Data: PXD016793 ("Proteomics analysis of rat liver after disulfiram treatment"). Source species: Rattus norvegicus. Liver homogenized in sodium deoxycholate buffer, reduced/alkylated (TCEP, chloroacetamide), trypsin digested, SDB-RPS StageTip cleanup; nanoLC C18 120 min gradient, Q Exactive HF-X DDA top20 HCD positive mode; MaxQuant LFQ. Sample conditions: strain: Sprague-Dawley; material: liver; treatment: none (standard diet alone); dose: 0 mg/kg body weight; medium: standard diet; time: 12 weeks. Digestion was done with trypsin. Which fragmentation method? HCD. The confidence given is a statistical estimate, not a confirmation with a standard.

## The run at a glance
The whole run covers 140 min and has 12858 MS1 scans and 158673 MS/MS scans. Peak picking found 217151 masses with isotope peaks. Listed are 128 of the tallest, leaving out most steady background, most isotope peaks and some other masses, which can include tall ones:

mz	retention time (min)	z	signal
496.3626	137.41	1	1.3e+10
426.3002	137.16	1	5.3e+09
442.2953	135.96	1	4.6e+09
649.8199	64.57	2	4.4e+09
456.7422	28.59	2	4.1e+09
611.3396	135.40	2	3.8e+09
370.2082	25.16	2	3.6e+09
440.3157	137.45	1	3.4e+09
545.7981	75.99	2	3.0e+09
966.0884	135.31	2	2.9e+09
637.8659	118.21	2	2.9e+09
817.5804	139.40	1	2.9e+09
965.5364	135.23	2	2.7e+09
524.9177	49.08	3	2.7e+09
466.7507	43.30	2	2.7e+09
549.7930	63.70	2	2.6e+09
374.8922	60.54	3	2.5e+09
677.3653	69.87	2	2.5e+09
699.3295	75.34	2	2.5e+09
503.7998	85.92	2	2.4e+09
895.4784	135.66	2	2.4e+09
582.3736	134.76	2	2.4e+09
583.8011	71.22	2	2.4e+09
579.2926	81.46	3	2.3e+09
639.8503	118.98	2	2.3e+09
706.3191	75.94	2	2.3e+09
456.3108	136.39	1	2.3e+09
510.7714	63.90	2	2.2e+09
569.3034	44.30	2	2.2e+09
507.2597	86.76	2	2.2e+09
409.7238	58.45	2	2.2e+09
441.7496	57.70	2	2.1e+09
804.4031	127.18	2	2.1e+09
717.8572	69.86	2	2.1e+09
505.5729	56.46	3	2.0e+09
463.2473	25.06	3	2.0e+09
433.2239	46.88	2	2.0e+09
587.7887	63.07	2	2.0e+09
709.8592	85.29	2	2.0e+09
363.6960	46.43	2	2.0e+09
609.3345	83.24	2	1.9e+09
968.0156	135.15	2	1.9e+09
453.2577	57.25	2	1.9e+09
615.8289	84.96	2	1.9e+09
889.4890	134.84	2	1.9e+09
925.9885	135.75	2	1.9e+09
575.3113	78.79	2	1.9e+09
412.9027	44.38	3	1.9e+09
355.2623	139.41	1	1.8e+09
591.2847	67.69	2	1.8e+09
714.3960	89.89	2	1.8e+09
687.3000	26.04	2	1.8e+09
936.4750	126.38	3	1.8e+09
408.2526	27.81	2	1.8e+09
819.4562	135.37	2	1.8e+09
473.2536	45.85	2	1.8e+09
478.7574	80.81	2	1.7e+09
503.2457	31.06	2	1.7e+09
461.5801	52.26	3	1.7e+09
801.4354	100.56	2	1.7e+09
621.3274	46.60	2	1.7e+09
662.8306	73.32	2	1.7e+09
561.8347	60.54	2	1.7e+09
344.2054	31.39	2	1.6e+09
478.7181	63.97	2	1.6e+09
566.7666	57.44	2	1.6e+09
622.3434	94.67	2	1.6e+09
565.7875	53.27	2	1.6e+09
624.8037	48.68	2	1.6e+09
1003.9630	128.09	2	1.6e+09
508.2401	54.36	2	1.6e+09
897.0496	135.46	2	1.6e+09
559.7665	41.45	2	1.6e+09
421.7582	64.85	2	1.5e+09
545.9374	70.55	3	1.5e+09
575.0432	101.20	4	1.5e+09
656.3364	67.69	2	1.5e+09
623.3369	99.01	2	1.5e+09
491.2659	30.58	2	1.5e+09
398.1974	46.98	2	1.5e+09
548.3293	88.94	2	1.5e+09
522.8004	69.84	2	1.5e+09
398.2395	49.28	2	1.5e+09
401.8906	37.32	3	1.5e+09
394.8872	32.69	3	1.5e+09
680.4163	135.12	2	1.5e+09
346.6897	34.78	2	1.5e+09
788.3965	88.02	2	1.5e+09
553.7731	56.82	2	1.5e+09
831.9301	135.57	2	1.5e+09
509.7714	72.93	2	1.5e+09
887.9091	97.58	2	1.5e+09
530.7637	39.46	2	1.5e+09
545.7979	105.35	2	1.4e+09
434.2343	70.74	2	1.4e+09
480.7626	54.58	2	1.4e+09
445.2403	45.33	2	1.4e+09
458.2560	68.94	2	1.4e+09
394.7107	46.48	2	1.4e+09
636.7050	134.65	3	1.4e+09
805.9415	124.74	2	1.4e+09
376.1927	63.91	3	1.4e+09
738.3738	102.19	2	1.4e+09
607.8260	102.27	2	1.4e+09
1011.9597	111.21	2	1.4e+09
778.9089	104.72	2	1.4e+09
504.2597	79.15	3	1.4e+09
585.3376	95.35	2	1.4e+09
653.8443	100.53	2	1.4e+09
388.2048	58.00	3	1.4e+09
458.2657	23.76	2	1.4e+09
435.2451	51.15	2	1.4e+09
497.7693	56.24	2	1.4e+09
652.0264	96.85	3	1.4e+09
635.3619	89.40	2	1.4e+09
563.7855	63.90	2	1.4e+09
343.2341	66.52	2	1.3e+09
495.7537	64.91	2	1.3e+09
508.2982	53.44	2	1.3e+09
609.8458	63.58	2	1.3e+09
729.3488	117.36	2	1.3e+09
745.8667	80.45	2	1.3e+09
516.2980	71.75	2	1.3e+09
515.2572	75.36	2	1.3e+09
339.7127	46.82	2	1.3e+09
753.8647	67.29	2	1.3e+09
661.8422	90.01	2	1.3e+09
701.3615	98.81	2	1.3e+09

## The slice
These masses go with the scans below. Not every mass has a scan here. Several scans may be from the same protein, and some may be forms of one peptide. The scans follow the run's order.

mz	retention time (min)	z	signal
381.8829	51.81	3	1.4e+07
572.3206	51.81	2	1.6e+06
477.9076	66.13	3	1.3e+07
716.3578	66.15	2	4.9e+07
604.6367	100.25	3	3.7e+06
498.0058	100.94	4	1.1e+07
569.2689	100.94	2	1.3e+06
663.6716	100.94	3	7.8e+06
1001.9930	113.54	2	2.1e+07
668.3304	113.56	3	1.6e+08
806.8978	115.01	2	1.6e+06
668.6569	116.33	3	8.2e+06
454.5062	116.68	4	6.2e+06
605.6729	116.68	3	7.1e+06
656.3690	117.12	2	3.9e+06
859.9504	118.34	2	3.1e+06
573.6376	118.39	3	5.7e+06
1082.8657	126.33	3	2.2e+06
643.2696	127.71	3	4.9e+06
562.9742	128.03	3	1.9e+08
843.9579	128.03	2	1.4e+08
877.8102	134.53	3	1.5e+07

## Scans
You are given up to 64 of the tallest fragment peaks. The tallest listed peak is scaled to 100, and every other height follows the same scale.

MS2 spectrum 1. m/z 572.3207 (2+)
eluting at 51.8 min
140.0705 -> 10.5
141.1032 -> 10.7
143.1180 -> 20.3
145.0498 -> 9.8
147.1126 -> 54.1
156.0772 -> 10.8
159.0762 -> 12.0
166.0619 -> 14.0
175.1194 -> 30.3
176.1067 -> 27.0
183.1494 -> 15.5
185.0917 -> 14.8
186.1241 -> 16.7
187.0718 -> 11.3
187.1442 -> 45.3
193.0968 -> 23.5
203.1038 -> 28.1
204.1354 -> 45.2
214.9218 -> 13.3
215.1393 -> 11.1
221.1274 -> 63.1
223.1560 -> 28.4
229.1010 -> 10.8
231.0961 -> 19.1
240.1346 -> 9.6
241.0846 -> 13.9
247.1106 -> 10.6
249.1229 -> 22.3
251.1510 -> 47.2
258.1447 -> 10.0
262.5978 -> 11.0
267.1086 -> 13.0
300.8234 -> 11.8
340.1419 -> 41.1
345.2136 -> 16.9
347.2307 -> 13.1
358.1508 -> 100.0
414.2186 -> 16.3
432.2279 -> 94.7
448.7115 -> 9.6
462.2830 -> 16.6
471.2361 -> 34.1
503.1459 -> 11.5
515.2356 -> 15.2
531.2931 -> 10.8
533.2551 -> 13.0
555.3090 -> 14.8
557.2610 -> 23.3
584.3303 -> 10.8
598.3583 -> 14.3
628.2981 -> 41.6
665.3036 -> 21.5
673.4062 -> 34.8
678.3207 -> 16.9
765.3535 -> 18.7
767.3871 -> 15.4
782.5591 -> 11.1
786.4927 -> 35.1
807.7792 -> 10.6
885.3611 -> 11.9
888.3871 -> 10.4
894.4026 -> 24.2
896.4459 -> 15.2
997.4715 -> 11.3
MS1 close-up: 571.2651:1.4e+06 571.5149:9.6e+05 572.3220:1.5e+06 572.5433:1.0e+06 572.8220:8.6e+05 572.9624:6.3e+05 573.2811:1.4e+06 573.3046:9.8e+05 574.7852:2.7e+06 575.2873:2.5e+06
Fragment ions: {"y1": 147.1126, "y2-H2O": 186.1241, "a2": 193.0968, "y2": 204.1354, "b3-H2O": 340.1419, "b3": 358.1508, "y4-H2O": 414.2186, "y4": 432.2279, "y8²⁺": 462.2830, "b4": 471.2361, "b5": 584.3303, "y6": 673.4062, "y7": 786.4927}
Assignment: GYHLLKPMGK
Probability: 0.99
From: Synaptic vesicle membrane protein VAT-1 homolog (Vat1, Q3MIE4)

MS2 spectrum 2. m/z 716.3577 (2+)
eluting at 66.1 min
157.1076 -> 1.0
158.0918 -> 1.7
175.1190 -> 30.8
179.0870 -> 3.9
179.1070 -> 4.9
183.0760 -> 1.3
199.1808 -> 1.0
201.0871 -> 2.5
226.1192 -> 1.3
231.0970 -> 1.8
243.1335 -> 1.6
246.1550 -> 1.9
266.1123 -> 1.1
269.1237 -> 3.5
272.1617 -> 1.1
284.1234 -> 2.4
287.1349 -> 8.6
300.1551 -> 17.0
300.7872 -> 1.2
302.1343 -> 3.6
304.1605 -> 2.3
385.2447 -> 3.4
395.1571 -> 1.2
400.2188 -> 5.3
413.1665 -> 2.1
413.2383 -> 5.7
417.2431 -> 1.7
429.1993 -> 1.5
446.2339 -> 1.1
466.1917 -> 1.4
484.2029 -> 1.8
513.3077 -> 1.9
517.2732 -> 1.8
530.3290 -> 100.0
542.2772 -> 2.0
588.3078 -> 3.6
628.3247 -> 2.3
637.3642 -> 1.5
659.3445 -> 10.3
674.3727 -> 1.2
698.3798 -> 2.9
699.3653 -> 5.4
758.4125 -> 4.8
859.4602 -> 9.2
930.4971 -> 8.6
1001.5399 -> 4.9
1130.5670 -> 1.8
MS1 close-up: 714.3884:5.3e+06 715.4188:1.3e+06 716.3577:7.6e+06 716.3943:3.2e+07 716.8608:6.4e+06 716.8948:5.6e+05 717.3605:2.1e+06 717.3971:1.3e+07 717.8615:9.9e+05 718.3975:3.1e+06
Fragment ions: {"y1-H2O": 157.1076, "y1-NH3": 158.0918, "y1": 175.1190, "b2-H2O": 183.0760, "b2": 201.0871, "y2": 246.1550, "int(ATV)": 272.1617, "b3-H2O": 284.1234, "b3": 302.1343, "b4-H2O": 413.1665, "y4": 446.2339, "b5-H2O": 484.2029, "y5": 517.2732, "y6": 588.3078, "y7": 659.3445, "y8": 758.4125, "y9": 859.4602, "y10": 930.4971, "y11": 1001.5399, "y12": 1130.5670}
Assignment: EATEAATVAAAAEAR
Probability: 0.99
From: Synaptic vesicle membrane protein VAT-1 homolog (Vat1, Q3MIE4)

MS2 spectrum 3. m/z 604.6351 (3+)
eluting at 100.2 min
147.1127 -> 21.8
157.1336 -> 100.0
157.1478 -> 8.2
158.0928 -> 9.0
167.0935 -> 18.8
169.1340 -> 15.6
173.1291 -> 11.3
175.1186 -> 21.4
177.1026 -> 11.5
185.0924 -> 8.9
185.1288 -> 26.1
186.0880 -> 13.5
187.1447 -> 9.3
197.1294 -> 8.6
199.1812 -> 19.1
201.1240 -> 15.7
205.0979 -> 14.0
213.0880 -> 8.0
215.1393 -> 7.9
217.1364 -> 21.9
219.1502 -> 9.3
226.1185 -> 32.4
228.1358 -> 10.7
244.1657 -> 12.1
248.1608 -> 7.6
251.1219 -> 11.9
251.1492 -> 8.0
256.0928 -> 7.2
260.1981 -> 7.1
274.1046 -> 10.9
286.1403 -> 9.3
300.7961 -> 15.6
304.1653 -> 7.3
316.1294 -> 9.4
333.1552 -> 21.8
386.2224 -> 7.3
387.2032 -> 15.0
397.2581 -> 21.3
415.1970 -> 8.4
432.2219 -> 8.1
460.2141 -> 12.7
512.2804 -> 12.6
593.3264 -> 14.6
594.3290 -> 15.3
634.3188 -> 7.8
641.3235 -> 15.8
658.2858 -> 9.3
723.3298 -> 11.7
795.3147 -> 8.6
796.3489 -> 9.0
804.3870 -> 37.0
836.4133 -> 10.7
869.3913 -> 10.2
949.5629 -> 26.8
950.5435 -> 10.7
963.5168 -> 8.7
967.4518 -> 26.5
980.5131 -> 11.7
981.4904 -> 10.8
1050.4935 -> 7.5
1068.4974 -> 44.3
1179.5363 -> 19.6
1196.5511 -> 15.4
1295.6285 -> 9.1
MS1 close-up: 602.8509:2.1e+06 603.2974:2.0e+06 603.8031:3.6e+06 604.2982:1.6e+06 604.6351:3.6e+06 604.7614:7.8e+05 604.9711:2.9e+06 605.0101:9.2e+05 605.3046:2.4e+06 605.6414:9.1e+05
Fragment ions: {"y1": 147.1127, "a2": 157.1336, "b2": 185.1288, "y2": 260.1981, "int(GFV)": 304.1653, "int(QGF)": 333.1552, "y3": 397.2581, "int(QGFV)": 432.2219, "y4": 512.2804, "y5": 641.3235, "y6": 804.3870, "y7": 967.4518, "y8-H2O": 1050.4935, "y8": 1068.4974, "y9-NH3": 1179.5363, "y9": 1196.5511, "y10": 1295.6285}
Assignment: AIQGFVQTYYEDHLK
Probability: 0.99
From: Apolipoprotein C-IV (Apoc4, P55797)

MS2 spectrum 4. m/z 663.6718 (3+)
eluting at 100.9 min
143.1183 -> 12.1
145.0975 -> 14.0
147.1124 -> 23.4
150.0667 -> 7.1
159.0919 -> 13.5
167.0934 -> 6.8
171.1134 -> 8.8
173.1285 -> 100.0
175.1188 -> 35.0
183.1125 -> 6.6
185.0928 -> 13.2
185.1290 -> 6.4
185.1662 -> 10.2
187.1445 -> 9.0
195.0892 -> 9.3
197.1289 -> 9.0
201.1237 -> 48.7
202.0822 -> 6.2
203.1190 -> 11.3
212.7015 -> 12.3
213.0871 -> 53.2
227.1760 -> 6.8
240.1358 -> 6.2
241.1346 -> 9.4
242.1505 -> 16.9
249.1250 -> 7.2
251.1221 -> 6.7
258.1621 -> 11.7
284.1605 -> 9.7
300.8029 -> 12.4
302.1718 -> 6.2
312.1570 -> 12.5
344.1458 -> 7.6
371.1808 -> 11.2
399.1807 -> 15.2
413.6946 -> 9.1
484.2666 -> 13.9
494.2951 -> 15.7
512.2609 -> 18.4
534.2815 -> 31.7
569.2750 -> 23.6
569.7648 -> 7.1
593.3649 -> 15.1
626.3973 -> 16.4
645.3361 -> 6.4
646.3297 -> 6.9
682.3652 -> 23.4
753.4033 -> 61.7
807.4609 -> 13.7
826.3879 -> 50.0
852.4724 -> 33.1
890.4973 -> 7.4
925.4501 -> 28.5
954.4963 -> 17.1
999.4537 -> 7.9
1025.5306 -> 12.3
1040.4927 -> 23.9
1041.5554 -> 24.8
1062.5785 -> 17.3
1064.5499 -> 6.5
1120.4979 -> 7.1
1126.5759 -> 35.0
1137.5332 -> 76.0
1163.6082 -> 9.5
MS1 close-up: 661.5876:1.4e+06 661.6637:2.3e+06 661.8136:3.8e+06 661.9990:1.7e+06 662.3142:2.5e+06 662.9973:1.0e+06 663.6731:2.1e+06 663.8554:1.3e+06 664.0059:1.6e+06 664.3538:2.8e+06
Fragment ions: {"y1": 175.1188, "int(GIA)": 242.1505, "int(VPD)": 312.1570, "a4": 371.1808, "b4": 399.1807, "y6²⁺": 413.6946, "a5": 484.2666, "b5": 512.2609, "y4": 534.2815, "b7": 682.3652, "b8": 753.4033, "y6": 826.3879, "b9": 852.4724, "y7": 925.4501, "b11": 1064.5499, "y9-NH3": 1120.4979, "y9": 1137.5332}
Assignment: GFGHIGIAVPDVYEAC(cam)KR
Probability: 0.99
From: Lactoylglutathione lyase (Glo1, Q6P7Q4)
Probably co-isolated: TVTAM(ox)DVVYALK (2+), giving y1 147.1124, b2 201.1237, b3 302.1718, y4 494.2951, y5 593.3649, y7 807.4609, y8 954.4963, y9 1025.5306, y10 1126.5759

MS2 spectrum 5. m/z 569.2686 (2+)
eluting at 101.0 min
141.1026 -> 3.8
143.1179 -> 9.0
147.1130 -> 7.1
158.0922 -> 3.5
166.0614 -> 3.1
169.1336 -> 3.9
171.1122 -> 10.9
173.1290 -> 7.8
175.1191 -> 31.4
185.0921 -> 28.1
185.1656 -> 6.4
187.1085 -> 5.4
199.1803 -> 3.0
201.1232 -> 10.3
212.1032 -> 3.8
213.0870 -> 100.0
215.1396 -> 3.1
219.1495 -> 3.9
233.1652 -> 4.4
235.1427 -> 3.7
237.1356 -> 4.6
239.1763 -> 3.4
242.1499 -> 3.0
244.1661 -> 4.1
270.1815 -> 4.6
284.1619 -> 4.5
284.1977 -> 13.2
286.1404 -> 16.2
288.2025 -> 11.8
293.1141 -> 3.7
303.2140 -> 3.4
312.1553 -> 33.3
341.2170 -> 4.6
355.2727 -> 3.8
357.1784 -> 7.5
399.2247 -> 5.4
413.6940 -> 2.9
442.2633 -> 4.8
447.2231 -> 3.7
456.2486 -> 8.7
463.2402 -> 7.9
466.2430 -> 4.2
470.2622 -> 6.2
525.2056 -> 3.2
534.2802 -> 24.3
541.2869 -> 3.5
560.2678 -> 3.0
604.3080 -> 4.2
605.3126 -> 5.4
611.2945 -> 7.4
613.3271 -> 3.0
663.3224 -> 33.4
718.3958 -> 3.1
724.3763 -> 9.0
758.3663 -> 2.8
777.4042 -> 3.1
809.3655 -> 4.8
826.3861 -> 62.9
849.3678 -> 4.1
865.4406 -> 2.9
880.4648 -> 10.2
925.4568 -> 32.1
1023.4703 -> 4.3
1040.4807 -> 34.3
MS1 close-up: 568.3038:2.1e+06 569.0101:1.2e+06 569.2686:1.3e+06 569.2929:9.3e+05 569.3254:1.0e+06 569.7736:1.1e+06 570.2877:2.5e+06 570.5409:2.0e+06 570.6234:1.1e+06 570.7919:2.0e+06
Against scan 4, the neutral mass is about 851.47 Da lighter. The two peak together, so the shorter may have broken off the longer in the ion source. The peaks in common include scan 4's y1, y4, y6, y6²⁺ and y7.
Fragment ions: {"y1-NH3": 158.0922, "y1": 175.1191, "a2": 185.0921, "b2": 213.0870, "a3": 284.1619, "int(YE)": 293.1141, "y2": 303.2140, "b3": 312.1553, "y6²⁺": 413.6940, "y3": 463.2402, "y4": 534.2802, "precursor-H2O²⁺": 560.2678, "y5": 663.3224, "y6-NH3": 809.3655, "y6": 826.3861, "y7": 925.4568, "y8": 1040.4807}
Assignment: PDVYEAC(cam)KR
Probability: 0.99
From: Lactoylglutathione lyase (Glo1, Q6P7Q4)

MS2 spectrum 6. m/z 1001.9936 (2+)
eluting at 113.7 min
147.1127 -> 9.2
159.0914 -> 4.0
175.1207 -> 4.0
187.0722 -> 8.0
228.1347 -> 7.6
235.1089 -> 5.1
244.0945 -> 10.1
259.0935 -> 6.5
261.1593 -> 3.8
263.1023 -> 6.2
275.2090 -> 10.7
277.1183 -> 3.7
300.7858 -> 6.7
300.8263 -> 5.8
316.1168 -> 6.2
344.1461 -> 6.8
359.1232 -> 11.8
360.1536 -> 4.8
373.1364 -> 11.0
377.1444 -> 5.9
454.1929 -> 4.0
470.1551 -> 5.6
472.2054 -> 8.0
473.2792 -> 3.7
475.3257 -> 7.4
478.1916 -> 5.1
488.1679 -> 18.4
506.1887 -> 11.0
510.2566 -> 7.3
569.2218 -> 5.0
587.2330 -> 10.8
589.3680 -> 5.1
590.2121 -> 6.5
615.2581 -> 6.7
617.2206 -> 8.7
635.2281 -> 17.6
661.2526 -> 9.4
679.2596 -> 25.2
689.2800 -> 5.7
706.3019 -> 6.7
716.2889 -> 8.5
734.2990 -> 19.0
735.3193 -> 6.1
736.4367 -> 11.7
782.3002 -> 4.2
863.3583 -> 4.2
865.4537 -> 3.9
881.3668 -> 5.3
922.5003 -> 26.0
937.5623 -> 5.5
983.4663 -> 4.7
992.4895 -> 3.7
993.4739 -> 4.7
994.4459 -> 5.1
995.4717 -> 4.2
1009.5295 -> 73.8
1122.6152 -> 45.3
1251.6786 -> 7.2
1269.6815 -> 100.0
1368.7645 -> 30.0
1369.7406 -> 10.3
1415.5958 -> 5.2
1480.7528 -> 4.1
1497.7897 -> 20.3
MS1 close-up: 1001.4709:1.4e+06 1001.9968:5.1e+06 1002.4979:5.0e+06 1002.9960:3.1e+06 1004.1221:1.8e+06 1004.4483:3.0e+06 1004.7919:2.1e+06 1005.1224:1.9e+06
Fragment ions: {"y1": 147.1127, "int(GE)": 187.0722, "a2": 235.1089, "int(GGE)": 244.0945, "int(EE)": 259.0935, "int(FL)": 261.1593, "b2": 263.1023, "y2": 275.2090, "int(EF)": 277.1183, "int(GGEE)": 373.1364, "b4": 377.1444, "y4": 475.3257, "a5": 478.1916, "b5": 506.1887, "y5": 589.3680, "b6-H2O": 617.2206, "b6": 635.2281, "a7": 706.3019, "b7-H2O": 716.2889, "b7": 734.2990, "y6": 736.4367, "b8-H2O": 863.3583, "b8": 881.3668, "y8": 922.5003, "precursor-NH3²⁺": 993.4739, "b9": 994.4459, "y9": 1009.5295, "y10": 1122.6152, "y11-H2O": 1251.6786, "y11": 1269.6815, "y12": 1368.7645, "y13-NH3": 1480.7528, "y13": 1497.7897}
Assignment: FDGGEEVFLSGEFNSLKK
Probability: 0.99
From: 2,4-dienoyl-CoA reductase [(3E)-enoyl-CoA-producing], mitochondrial (Decr1, Q64591)

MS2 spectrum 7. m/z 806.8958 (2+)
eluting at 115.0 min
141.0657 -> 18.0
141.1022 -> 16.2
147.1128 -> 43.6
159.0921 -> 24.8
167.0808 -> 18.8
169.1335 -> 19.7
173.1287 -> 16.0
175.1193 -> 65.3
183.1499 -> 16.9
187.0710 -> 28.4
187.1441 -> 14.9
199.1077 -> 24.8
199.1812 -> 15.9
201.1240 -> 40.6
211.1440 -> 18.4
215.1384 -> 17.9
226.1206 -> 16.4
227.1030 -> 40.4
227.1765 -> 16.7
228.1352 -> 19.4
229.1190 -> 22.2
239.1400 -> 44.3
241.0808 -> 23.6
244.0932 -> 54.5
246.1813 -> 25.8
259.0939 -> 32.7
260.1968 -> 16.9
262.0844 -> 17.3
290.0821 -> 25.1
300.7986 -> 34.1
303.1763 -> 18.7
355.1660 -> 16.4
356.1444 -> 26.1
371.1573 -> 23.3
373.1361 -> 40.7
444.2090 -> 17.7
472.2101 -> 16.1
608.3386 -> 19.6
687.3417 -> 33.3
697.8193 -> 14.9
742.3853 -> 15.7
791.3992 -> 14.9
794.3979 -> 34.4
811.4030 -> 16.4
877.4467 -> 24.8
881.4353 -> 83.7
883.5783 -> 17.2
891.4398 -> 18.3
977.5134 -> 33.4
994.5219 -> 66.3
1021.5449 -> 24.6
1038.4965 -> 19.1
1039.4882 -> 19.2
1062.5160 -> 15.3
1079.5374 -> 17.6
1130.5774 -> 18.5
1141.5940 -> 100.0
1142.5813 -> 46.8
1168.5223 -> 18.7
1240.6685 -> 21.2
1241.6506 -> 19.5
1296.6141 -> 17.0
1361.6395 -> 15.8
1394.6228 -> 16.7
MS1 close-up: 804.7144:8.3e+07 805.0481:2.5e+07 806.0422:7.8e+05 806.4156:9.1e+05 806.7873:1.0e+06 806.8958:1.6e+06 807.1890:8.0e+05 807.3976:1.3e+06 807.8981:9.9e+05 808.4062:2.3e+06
Fragment ions: {"y1": 147.1128, "b3": 244.0932, "y2": 260.1968, "b4": 373.1361, "a5": 444.2090, "b5": 472.2101, "y5": 608.3386, "y7": 794.3979, "y8": 881.4353, "y9": 994.5219, "y10": 1141.5940, "y11": 1240.6685}
Assignment: GGEEVFLSGEFNSLK
Probability: 0.99
From: 2,4-dienoyl-CoA reductase [(3E)-enoyl-CoA-producing], mitochondrial (Decr1, Q64591)

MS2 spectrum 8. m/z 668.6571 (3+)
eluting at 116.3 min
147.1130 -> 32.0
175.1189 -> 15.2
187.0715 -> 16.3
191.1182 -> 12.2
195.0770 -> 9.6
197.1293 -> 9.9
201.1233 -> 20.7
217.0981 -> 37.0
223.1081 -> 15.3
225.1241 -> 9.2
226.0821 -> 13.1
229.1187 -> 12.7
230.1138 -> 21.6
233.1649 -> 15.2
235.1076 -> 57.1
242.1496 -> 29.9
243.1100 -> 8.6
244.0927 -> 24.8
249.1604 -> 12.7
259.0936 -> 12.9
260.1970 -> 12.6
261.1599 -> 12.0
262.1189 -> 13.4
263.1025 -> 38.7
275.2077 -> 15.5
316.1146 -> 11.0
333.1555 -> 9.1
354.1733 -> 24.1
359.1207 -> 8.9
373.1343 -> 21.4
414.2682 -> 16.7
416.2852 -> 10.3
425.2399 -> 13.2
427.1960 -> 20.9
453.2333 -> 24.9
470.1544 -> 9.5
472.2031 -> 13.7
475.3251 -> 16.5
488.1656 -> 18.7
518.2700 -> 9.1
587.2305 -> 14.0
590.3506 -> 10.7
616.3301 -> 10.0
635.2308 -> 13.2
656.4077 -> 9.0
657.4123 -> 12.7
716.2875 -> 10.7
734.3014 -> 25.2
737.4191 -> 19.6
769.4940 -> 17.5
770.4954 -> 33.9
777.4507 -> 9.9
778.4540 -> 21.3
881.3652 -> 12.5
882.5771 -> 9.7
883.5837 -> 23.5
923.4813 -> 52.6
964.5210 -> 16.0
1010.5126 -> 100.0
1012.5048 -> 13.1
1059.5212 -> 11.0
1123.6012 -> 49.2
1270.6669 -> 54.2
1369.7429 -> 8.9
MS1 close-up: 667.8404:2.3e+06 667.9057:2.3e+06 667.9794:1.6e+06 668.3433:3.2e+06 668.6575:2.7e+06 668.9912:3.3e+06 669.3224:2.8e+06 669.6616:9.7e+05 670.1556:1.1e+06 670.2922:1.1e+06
Against scan 6, the neutral mass is about 0.98 Da heavier. Recurring here: scan 6's b2, b6, b7, b8, y1, y2 and y4. Moved by the same mass: that scan's y5 to 590.3506, y6 to 737.4191, y8 to 923.4813, y9 to 1010.5126, y10 to 1123.6012.
Fragment ions: {"y1": 147.1130, "int(GE)": 187.0715, "int(LS)": 201.1233, "int(GGE-H2O)": 226.0821, "int(EV)": 229.1187, "int(FL-CO)": 233.1649, "a2": 235.1076, "int(GGE)": 244.0927, "int(EE)": 259.0936, "int(FL)": 261.1599, "b2": 263.1025, "y2": 275.2077, "int(GEE)": 316.1146, "int(DGGE)": 359.1207, "int(GGEE)": 373.1343, "y4": 475.3251, "y5": 590.3506, "b6": 635.2308, "b7-H2O": 716.2875, "b7": 734.3014, "y6": 737.4191, "b8": 881.3652, "y8": 923.4813, "y9": 1010.5126, "y10": 1123.6012, "y11": 1270.6669, "y12": 1369.7429}
Assignment: FDGGEEVFLSGEFN(deam)SLKK
Probability: 0.99
From: 2,4-dienoyl-CoA reductase [(3E)-enoyl-CoA-producing], mitochondrial (Decr1, Q64591)

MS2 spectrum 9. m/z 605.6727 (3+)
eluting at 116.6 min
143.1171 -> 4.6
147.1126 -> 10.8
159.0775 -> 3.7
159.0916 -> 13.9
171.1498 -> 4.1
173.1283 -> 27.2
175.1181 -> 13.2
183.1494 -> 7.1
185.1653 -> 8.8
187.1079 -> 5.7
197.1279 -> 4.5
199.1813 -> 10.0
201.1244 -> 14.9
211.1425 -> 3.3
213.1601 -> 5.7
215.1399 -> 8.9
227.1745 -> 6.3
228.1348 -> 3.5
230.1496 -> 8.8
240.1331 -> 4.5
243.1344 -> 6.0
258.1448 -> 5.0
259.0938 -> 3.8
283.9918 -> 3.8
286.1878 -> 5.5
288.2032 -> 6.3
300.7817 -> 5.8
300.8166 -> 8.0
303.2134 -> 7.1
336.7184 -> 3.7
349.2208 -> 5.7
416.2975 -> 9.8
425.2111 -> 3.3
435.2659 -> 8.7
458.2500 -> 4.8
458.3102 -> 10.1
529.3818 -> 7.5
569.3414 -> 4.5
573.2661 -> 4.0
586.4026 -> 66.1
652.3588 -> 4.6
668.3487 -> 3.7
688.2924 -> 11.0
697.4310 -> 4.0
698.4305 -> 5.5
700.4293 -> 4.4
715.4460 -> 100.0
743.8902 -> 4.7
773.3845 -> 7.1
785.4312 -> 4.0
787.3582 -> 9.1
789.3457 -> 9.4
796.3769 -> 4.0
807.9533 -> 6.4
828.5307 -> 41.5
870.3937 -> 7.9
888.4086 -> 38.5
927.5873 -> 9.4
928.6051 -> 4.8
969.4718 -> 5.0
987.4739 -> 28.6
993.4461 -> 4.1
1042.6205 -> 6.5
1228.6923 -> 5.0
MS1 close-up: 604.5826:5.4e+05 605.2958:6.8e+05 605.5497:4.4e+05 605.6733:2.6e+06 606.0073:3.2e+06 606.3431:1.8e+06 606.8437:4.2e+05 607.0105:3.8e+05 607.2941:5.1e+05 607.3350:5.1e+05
Fragment ions: {"y1": 147.1126, "immonium W": 159.0916, "a2": 173.1283, "int(VI-CO)": 185.1653, "int(LI-CO)": 199.1813, "b2": 201.1244, "int(VI)": 213.1601, "int(IE-CO)": 215.1399, "int(LI)": 227.1745, "int(TK)": 230.1496, "int(KE-H2O)": 240.1331, "int(IE)": 243.1344, "int(KE)": 258.1448, "int(EE)": 259.0938, "y2-NH3": 286.1878, "y2": 303.2134, "y6-H2O²⁺": 349.2208, "y3": 416.2975, "y4": 529.3818, "int(KEEW)": 573.2661, "y5": 586.4026, "y6-H2O": 697.4310, "y6-NH3": 698.4305, "y6": 715.4460, "y12²⁺": 743.8902, "b6": 773.3845, "y13²⁺": 807.9533, "y7": 828.5307, "b7-H2O": 870.3937, "b7": 888.4086, "y8": 927.5873, "b8-H2O": 969.4718, "b8": 987.4739, "y9": 1042.6205, "y10": 1228.6923}
Assignment: VTKEEWDVIEGLIRK
Probability: 0.99
From: 2,4-dienoyl-CoA reductase [(3E)-enoyl-CoA-producing], mitochondrial (Decr1, Q64591)

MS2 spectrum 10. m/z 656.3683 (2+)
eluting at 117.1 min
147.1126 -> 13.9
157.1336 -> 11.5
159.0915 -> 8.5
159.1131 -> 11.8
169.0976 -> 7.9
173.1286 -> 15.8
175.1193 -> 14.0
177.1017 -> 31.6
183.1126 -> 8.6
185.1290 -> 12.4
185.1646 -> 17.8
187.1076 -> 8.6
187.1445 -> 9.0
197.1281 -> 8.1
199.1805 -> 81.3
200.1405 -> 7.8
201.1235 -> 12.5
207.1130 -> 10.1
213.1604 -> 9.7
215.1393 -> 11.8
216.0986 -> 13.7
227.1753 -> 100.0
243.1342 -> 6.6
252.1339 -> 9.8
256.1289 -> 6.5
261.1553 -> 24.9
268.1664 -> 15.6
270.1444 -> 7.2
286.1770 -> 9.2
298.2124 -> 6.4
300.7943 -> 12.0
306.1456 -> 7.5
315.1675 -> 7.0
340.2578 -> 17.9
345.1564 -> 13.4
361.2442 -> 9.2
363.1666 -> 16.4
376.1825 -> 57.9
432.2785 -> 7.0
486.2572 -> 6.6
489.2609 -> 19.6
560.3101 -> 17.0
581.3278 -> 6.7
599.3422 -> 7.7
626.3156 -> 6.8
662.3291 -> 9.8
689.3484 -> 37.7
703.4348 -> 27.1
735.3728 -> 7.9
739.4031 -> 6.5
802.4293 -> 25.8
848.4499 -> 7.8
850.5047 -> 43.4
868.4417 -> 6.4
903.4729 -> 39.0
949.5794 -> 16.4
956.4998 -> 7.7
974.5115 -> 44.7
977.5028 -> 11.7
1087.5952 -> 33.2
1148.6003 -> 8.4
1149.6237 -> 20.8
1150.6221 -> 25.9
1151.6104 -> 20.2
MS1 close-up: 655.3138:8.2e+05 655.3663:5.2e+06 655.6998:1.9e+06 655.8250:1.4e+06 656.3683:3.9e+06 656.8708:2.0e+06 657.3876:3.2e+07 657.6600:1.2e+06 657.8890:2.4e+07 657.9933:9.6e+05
Fragment ions: {"y1": 147.1126, "a2": 207.1130, "b3-H2O": 345.1564, "y3": 361.2442, "b3": 363.1666, "y4": 432.2785, "y7": 703.4348, "y8": 850.5047, "y9": 949.5794, "b11-NH3": 1148.6003}
Assignment: FSQVFGTLATLK
Probability: 0.90
From: Transmembrane protein 186 (Tmem186, Q4KLZ1)

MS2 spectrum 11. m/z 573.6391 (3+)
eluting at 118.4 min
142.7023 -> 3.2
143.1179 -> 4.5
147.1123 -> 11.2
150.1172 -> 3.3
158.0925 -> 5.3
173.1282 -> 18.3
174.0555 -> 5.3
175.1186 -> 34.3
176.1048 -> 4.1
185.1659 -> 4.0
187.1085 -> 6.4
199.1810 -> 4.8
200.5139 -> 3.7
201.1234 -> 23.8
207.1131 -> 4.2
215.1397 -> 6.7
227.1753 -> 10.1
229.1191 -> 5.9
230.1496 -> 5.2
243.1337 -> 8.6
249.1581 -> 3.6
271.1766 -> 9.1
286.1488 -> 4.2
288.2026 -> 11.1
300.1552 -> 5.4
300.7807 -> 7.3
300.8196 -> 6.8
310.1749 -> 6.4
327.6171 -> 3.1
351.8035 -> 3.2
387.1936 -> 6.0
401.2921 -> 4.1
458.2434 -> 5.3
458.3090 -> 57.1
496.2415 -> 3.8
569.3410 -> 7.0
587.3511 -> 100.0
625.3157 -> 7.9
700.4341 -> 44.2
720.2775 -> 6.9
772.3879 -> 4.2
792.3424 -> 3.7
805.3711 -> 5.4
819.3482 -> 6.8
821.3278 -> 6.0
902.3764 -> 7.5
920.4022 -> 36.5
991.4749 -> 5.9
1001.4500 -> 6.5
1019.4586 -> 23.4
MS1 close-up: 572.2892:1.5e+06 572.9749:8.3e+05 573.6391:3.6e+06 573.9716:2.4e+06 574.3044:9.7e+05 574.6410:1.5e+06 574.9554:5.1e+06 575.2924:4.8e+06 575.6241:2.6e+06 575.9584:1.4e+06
Fragment ions: {"y1-NH3": 158.0925, "a2": 173.1282, "y1": 175.1186, "int(LI-CO)": 199.1810, "b2": 201.1234, "int(IE-CO)": 215.1397, "int(LI)": 227.1753, "int(TK)": 230.1496, "int(IE)": 243.1337, "y2-NH3": 271.1766, "y2": 288.2026, "int(IEG)": 300.1552, "y4": 458.3090, "y5-H2O": 569.3410, "y5": 587.3511, "y6": 700.4341, "b6": 805.3711, "b7": 920.4022, "a8": 991.4749, "b8-H2O": 1001.4500, "b8": 1019.4586}
Assignment: VTKEEW(diox)DVIEGLIR
Probability: 0.85
Other contenders: something else (confidence 0.15)
From: 2,4-dienoyl-CoA reductase [(3E)-enoyl-CoA-producing], mitochondrial (Decr1, Q64591)

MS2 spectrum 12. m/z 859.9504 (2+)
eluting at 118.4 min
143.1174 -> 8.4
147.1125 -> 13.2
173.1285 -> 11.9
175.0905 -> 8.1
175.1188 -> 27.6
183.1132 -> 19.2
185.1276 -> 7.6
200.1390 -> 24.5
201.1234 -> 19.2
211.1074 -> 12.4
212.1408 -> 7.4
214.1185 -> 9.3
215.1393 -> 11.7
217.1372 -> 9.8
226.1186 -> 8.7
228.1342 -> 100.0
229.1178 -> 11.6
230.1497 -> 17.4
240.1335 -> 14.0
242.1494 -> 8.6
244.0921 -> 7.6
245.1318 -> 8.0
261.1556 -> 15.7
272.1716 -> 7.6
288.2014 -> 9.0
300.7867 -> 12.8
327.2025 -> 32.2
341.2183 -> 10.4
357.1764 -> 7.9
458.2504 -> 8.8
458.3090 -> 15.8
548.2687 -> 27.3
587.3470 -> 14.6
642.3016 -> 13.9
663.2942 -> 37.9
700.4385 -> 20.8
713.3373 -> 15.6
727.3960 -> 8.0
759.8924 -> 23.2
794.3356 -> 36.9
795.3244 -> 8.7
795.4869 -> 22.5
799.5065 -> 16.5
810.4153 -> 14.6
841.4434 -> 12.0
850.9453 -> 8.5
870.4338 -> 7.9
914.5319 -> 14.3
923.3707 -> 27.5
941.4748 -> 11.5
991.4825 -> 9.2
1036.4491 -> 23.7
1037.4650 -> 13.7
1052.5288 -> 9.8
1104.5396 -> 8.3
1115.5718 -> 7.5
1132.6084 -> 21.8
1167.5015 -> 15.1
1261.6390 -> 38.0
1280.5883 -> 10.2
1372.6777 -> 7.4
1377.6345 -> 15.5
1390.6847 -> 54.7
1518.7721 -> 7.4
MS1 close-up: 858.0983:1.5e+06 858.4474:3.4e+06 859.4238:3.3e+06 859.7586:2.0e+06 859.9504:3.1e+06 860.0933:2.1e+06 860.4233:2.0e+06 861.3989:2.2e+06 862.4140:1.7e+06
Same neutral mass as scan 11, in a different charge state and at about the same time. The peaks in common include that scan's b2, y1, y2, y4, y5 and y6.
Fragment ions: {"a2": 173.1285, "y1": 175.1188, "b2-H2O": 183.1132, "b2": 201.1234, "y2": 288.2014, "y4": 458.3090, "y5": 587.3470, "y6": 700.4385, "y12²⁺": 759.8924, "y7": 799.5065, "y13²⁺": 810.4153, "precursor-H2O²⁺": 850.9453, "y8": 914.5319, "y9-NH3": 1115.5718, "y9": 1132.6084, "y10": 1261.6390, "y11-H2O": 1372.6777, "y11": 1390.6847, "y12": 1518.7721}
Assignment: VTKEEW(diox)DVIEGLIR
Probability: 0.90
From: 2,4-dienoyl-CoA reductase [(3E)-enoyl-CoA-producing], mitochondrial (Decr1, Q64591)

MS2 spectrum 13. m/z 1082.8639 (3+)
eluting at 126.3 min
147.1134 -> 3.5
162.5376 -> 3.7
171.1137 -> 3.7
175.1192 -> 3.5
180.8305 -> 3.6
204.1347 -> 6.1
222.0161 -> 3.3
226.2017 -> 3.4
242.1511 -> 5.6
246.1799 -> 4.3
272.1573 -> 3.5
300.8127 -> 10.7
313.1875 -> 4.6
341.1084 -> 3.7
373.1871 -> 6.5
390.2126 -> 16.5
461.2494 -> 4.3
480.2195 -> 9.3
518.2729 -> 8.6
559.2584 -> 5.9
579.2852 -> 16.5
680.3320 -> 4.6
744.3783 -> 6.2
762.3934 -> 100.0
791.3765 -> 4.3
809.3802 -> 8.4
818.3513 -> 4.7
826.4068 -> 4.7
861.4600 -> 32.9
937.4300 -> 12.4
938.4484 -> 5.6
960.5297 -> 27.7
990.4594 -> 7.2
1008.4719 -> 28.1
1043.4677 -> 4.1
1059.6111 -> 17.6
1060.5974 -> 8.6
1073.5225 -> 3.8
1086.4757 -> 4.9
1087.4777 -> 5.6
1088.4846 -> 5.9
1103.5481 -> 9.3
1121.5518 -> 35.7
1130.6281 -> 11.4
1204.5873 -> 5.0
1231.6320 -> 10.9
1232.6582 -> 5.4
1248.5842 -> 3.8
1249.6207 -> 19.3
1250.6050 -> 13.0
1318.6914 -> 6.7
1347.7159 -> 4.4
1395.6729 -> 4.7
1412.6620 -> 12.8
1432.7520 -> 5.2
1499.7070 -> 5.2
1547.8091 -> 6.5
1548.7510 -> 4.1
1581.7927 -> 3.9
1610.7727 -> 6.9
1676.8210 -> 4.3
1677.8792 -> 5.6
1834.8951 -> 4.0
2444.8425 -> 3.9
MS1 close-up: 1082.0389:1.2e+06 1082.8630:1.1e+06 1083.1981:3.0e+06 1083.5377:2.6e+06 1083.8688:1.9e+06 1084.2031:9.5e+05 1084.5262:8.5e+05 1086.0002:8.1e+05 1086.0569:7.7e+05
Fragment ions: {"y1": 147.1134, "int(AV)": 171.1137, "y2": 204.1347, "int(IQ)": 242.1511, "int(AVT)": 272.1573, "int(QAI)": 313.1875, "y3-NH3": 373.1871, "y3": 390.2126, "y4": 461.2494, "b5": 480.2195, "y5": 518.2729, "b6": 579.2852, "b7": 680.3320, "y7": 762.3934, "b8-H2O": 791.3765, "b8": 809.3802, "y8": 861.4600, "b9": 937.4300, "y9": 960.5297, "b10-H2O": 990.4594, "b10": 1008.4719, "y10": 1059.6111, "b11-H2O": 1103.5481, "b11": 1121.5518, "y11": 1130.6281, "b12": 1249.6207, "y13": 1318.6914, "b13-NH3": 1395.6729, "b13": 1412.6620, "y14": 1432.7520, "y15": 1547.8091, "y16": 1676.8210, "y18": 1834.8951}
Assignment: EAAHAVTEQAIQYGTEDNSTAVVVPFGAWGK
Probability: 0.99
From: Protein phosphatase Mn(2+)-dependent 1K (Ppm1k, A6K136)

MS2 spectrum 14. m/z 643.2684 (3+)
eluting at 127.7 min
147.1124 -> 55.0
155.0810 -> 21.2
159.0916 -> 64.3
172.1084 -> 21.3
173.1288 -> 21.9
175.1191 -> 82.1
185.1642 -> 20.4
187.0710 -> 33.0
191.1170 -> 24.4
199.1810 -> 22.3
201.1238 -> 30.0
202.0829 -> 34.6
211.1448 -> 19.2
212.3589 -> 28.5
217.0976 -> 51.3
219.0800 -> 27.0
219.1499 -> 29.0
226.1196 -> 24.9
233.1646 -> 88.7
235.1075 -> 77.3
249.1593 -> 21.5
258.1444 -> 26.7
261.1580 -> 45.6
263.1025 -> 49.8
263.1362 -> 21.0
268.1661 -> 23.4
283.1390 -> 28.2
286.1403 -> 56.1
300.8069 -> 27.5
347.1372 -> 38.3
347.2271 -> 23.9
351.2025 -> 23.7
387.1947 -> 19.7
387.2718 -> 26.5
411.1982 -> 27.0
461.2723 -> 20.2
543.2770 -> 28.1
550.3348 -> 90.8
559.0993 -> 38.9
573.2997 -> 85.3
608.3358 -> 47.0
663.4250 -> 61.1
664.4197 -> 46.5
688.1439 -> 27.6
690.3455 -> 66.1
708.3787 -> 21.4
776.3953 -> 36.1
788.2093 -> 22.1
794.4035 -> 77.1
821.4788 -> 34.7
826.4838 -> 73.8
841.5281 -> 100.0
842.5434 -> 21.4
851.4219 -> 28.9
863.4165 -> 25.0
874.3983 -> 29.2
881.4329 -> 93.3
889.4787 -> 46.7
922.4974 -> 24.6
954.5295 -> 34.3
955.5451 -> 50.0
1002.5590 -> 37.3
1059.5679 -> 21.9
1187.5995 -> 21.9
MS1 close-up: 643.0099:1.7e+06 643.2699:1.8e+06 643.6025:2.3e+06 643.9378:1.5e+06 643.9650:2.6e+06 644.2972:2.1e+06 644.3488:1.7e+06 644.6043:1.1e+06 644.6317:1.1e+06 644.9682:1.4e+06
Against scan 7, this peptide measures about 315.01 Da heavier. Recurring here: that scan's y1, y5, y7 and y8. Moved by the same mass: scan 7's b3 to 559.0993 (b5 here), b4 to 688.1439 (b6 here).
Fragment ions: {"y1": 147.1124, "a2": 235.1075, "int(LSG)": 258.1444, "b2": 263.1025, "y3": 347.2271, "y4": 461.2723, "b5": 559.0993, "y5": 608.3358, "b6": 688.1439, "y7-H2O": 776.3953, "y7": 794.4035, "y8-H2O": 863.4165, "y8": 881.4329}
Assignment: FDGGEEVFLSGEFNSLK + an iron(III) ion in place of three protons (+52.911 Da) (site open)
Probability: 0.90
From: 2,4-dienoyl-CoA reductase [(3E)-enoyl-CoA-producing], mitochondrial (Decr1, Q64591)

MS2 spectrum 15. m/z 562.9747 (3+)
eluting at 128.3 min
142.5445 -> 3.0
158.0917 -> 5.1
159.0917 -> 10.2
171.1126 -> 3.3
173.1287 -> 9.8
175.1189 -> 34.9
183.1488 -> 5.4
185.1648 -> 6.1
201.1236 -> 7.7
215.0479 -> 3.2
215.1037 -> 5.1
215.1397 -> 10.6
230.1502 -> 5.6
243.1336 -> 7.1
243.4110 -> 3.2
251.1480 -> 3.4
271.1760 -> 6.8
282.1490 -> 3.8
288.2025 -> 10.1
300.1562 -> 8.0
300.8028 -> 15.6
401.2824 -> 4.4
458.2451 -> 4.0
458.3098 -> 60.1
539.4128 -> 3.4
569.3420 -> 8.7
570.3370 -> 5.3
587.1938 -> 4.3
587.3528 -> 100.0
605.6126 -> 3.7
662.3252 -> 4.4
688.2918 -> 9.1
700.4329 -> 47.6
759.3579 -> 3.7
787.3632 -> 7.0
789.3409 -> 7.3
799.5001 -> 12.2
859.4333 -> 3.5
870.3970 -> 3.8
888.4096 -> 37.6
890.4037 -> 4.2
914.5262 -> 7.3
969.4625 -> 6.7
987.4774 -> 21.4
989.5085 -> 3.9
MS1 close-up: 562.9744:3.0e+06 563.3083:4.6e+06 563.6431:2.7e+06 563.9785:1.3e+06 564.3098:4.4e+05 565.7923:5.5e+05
Compared with scan 12, the neutral mass is about 31.98 Da lighter. The peaks in common include that scan's b2, y1, y2, y4, y5, y6, y7 and y8.
Fragment ions: {"y1-NH3": 158.0917, "immonium W": 159.0917, "int(GL)": 171.1126, "a2": 173.1287, "y1": 175.1189, "b2": 201.1236, "int(DV)": 215.1037, "int(IE-CO)": 215.1397, "int(TK)": 230.1502, "int(IE)": 243.1336, "y2-NH3": 271.1760, "y2": 288.2025, "int(IEG)": 300.1562, "y3": 401.2824, "y4": 458.3098, "y5-H2O": 569.3420, "y5": 587.3528, "y6": 700.4329, "y7": 799.5001, "b7-H2O": 870.3970, "b7": 888.4096, "y8": 914.5262, "b8-H2O": 969.4625, "b8": 987.4774}
Assignment: VTKEEWDVIEGLIR
Probability: 0.99
From: 2,4-dienoyl-CoA reductase [(3E)-enoyl-CoA-producing], mitochondrial (Decr1, Q64591)

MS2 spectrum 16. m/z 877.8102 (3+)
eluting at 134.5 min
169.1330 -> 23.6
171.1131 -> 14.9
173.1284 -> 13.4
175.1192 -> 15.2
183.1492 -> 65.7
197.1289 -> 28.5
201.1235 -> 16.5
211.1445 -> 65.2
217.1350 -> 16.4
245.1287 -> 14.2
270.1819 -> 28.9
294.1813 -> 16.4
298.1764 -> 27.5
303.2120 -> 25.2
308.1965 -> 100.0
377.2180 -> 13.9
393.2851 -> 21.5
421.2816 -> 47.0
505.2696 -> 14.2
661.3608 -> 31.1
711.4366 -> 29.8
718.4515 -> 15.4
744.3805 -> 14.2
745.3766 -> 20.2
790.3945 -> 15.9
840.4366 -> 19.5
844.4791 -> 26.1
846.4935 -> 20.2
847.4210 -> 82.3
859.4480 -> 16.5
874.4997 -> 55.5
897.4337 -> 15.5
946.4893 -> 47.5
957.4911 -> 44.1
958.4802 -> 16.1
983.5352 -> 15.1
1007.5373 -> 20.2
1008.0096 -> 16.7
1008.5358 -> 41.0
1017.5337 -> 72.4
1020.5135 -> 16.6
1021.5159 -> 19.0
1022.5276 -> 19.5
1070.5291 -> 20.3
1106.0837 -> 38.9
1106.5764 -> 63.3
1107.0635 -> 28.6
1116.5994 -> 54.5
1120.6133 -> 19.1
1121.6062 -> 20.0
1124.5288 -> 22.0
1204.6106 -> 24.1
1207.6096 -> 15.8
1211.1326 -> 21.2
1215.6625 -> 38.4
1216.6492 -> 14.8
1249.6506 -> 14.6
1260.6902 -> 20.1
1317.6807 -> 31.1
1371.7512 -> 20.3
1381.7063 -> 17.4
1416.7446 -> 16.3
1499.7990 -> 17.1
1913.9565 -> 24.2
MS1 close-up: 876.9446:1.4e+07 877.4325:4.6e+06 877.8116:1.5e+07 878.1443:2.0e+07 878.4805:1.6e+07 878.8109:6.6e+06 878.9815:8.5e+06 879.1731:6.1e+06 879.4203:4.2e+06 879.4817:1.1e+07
Fragment ions: {"int(PV-CO)": 169.1330, "int(VA)": 171.1131, "int(VT-CO)": 173.1284, "a2": 183.1492, "int(PV)": 197.1289, "int(VT)": 201.1235, "b2": 211.1445, "int(VVA)": 270.1819, "int(PVT)": 298.1764, "y2": 303.2120, "b3": 308.1965, "a4": 393.2851, "b4": 421.2816, "y4": 505.2696, "y6": 661.3608, "b7": 718.4515, "y7": 790.3945, "y8": 847.4210, "y9": 946.4893, "y20²⁺": 957.4911, "y21²⁺": 1008.0096, "y10": 1017.5337, "y23²⁺": 1106.0837, "y23²⁺+i": 1106.5764, "y11": 1116.5994, "y25²⁺": 1211.1326, "y12": 1215.6625, "b13": 1260.6902, "b14": 1317.6807, "y14": 1371.7512, "b15": 1416.7446, "y16": 1499.7990, "y20": 1913.9565}
Assignment: LPPLPVTPGMEGAGVVVAVGEGVSDRK
Probability: 0.99
From: Synaptic vesicle membrane protein VAT-1 homolog (Vat1, Q3MIE4)

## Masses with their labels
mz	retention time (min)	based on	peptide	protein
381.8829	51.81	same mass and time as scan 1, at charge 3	GYHLLKPMGK	Vat1
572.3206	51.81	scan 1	GYHLLKPMGK	Vat1
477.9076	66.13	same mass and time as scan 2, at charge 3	EATEAATVAAAAEAR	Vat1
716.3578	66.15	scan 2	EATEAATVAAAAEAR	Vat1
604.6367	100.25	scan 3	AIQGFVQTYYEDHLK	Apoc4
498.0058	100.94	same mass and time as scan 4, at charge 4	GFGHIGIAVPDVYEAC(cam)KR	Glo1
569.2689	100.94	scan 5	PDVYEAC(cam)KR	Glo1
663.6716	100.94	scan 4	GFGHIGIAVPDVYEAC(cam)KR	Glo1
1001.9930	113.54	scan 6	FDGGEEVFLSGEFNSLKK	Decr1
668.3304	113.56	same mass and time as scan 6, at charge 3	FDGGEEVFLSGEFNSLKK	Decr1
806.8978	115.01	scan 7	GGEEVFLSGEFNSLK	Decr1
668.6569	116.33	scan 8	FDGGEEVFLSGEFN(deam)SLKK	Decr1
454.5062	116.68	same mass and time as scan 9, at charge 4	VTKEEWDVIEGLIRK	Decr1
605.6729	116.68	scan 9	VTKEEWDVIEGLIRK	Decr1
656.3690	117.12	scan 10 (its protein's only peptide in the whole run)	FSQVFGTLATLK	Tmem186 (rests on one peptide)
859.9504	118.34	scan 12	VTKEEW(diox)DVIEGLIR	Decr1
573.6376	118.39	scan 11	VTKEEW(diox)DVIEGLIR	Decr1
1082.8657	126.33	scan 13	EAAHAVTEQAIQYGTEDNSTAVVVPFGAWGK	Ppm1k
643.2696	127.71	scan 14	FDGGEEVFLSGEFNSLK with an iron(III) ion in place of three protons (+52.911 Da) (unlocalised)	Decr1
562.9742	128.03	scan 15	VTKEEWDVIEGLIR	Decr1
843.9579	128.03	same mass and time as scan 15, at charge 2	VTKEEWDVIEGLIR	Decr1
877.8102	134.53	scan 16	LPPLPVTPGMEGAGVVVAVGEGVSDRK	Vat1

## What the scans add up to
- Scans 1, 2 and 16: 3 peptides of Synaptic vesicle membrane protein VAT-1 homolog (Vat1, Q3MIE4). These scans cover residues 6-20, 114-140 and 283-292 of its 404 residues.
- Scans 4 and 5: 2 peptides of Lactoylglutathione lyase (Glo1, Q6P7Q4). These scans cover residues 124-141 of its 184 residues.
- Scans 6, 7, 8, 9, 11, 12, 14 and 15: 5 peptides of 2,4-dienoyl-CoA reductase [(3E)-enoyl-CoA-producing], mitochondrial (Decr1, Q64591). These scans cover residues 299-331 of its 335 residues.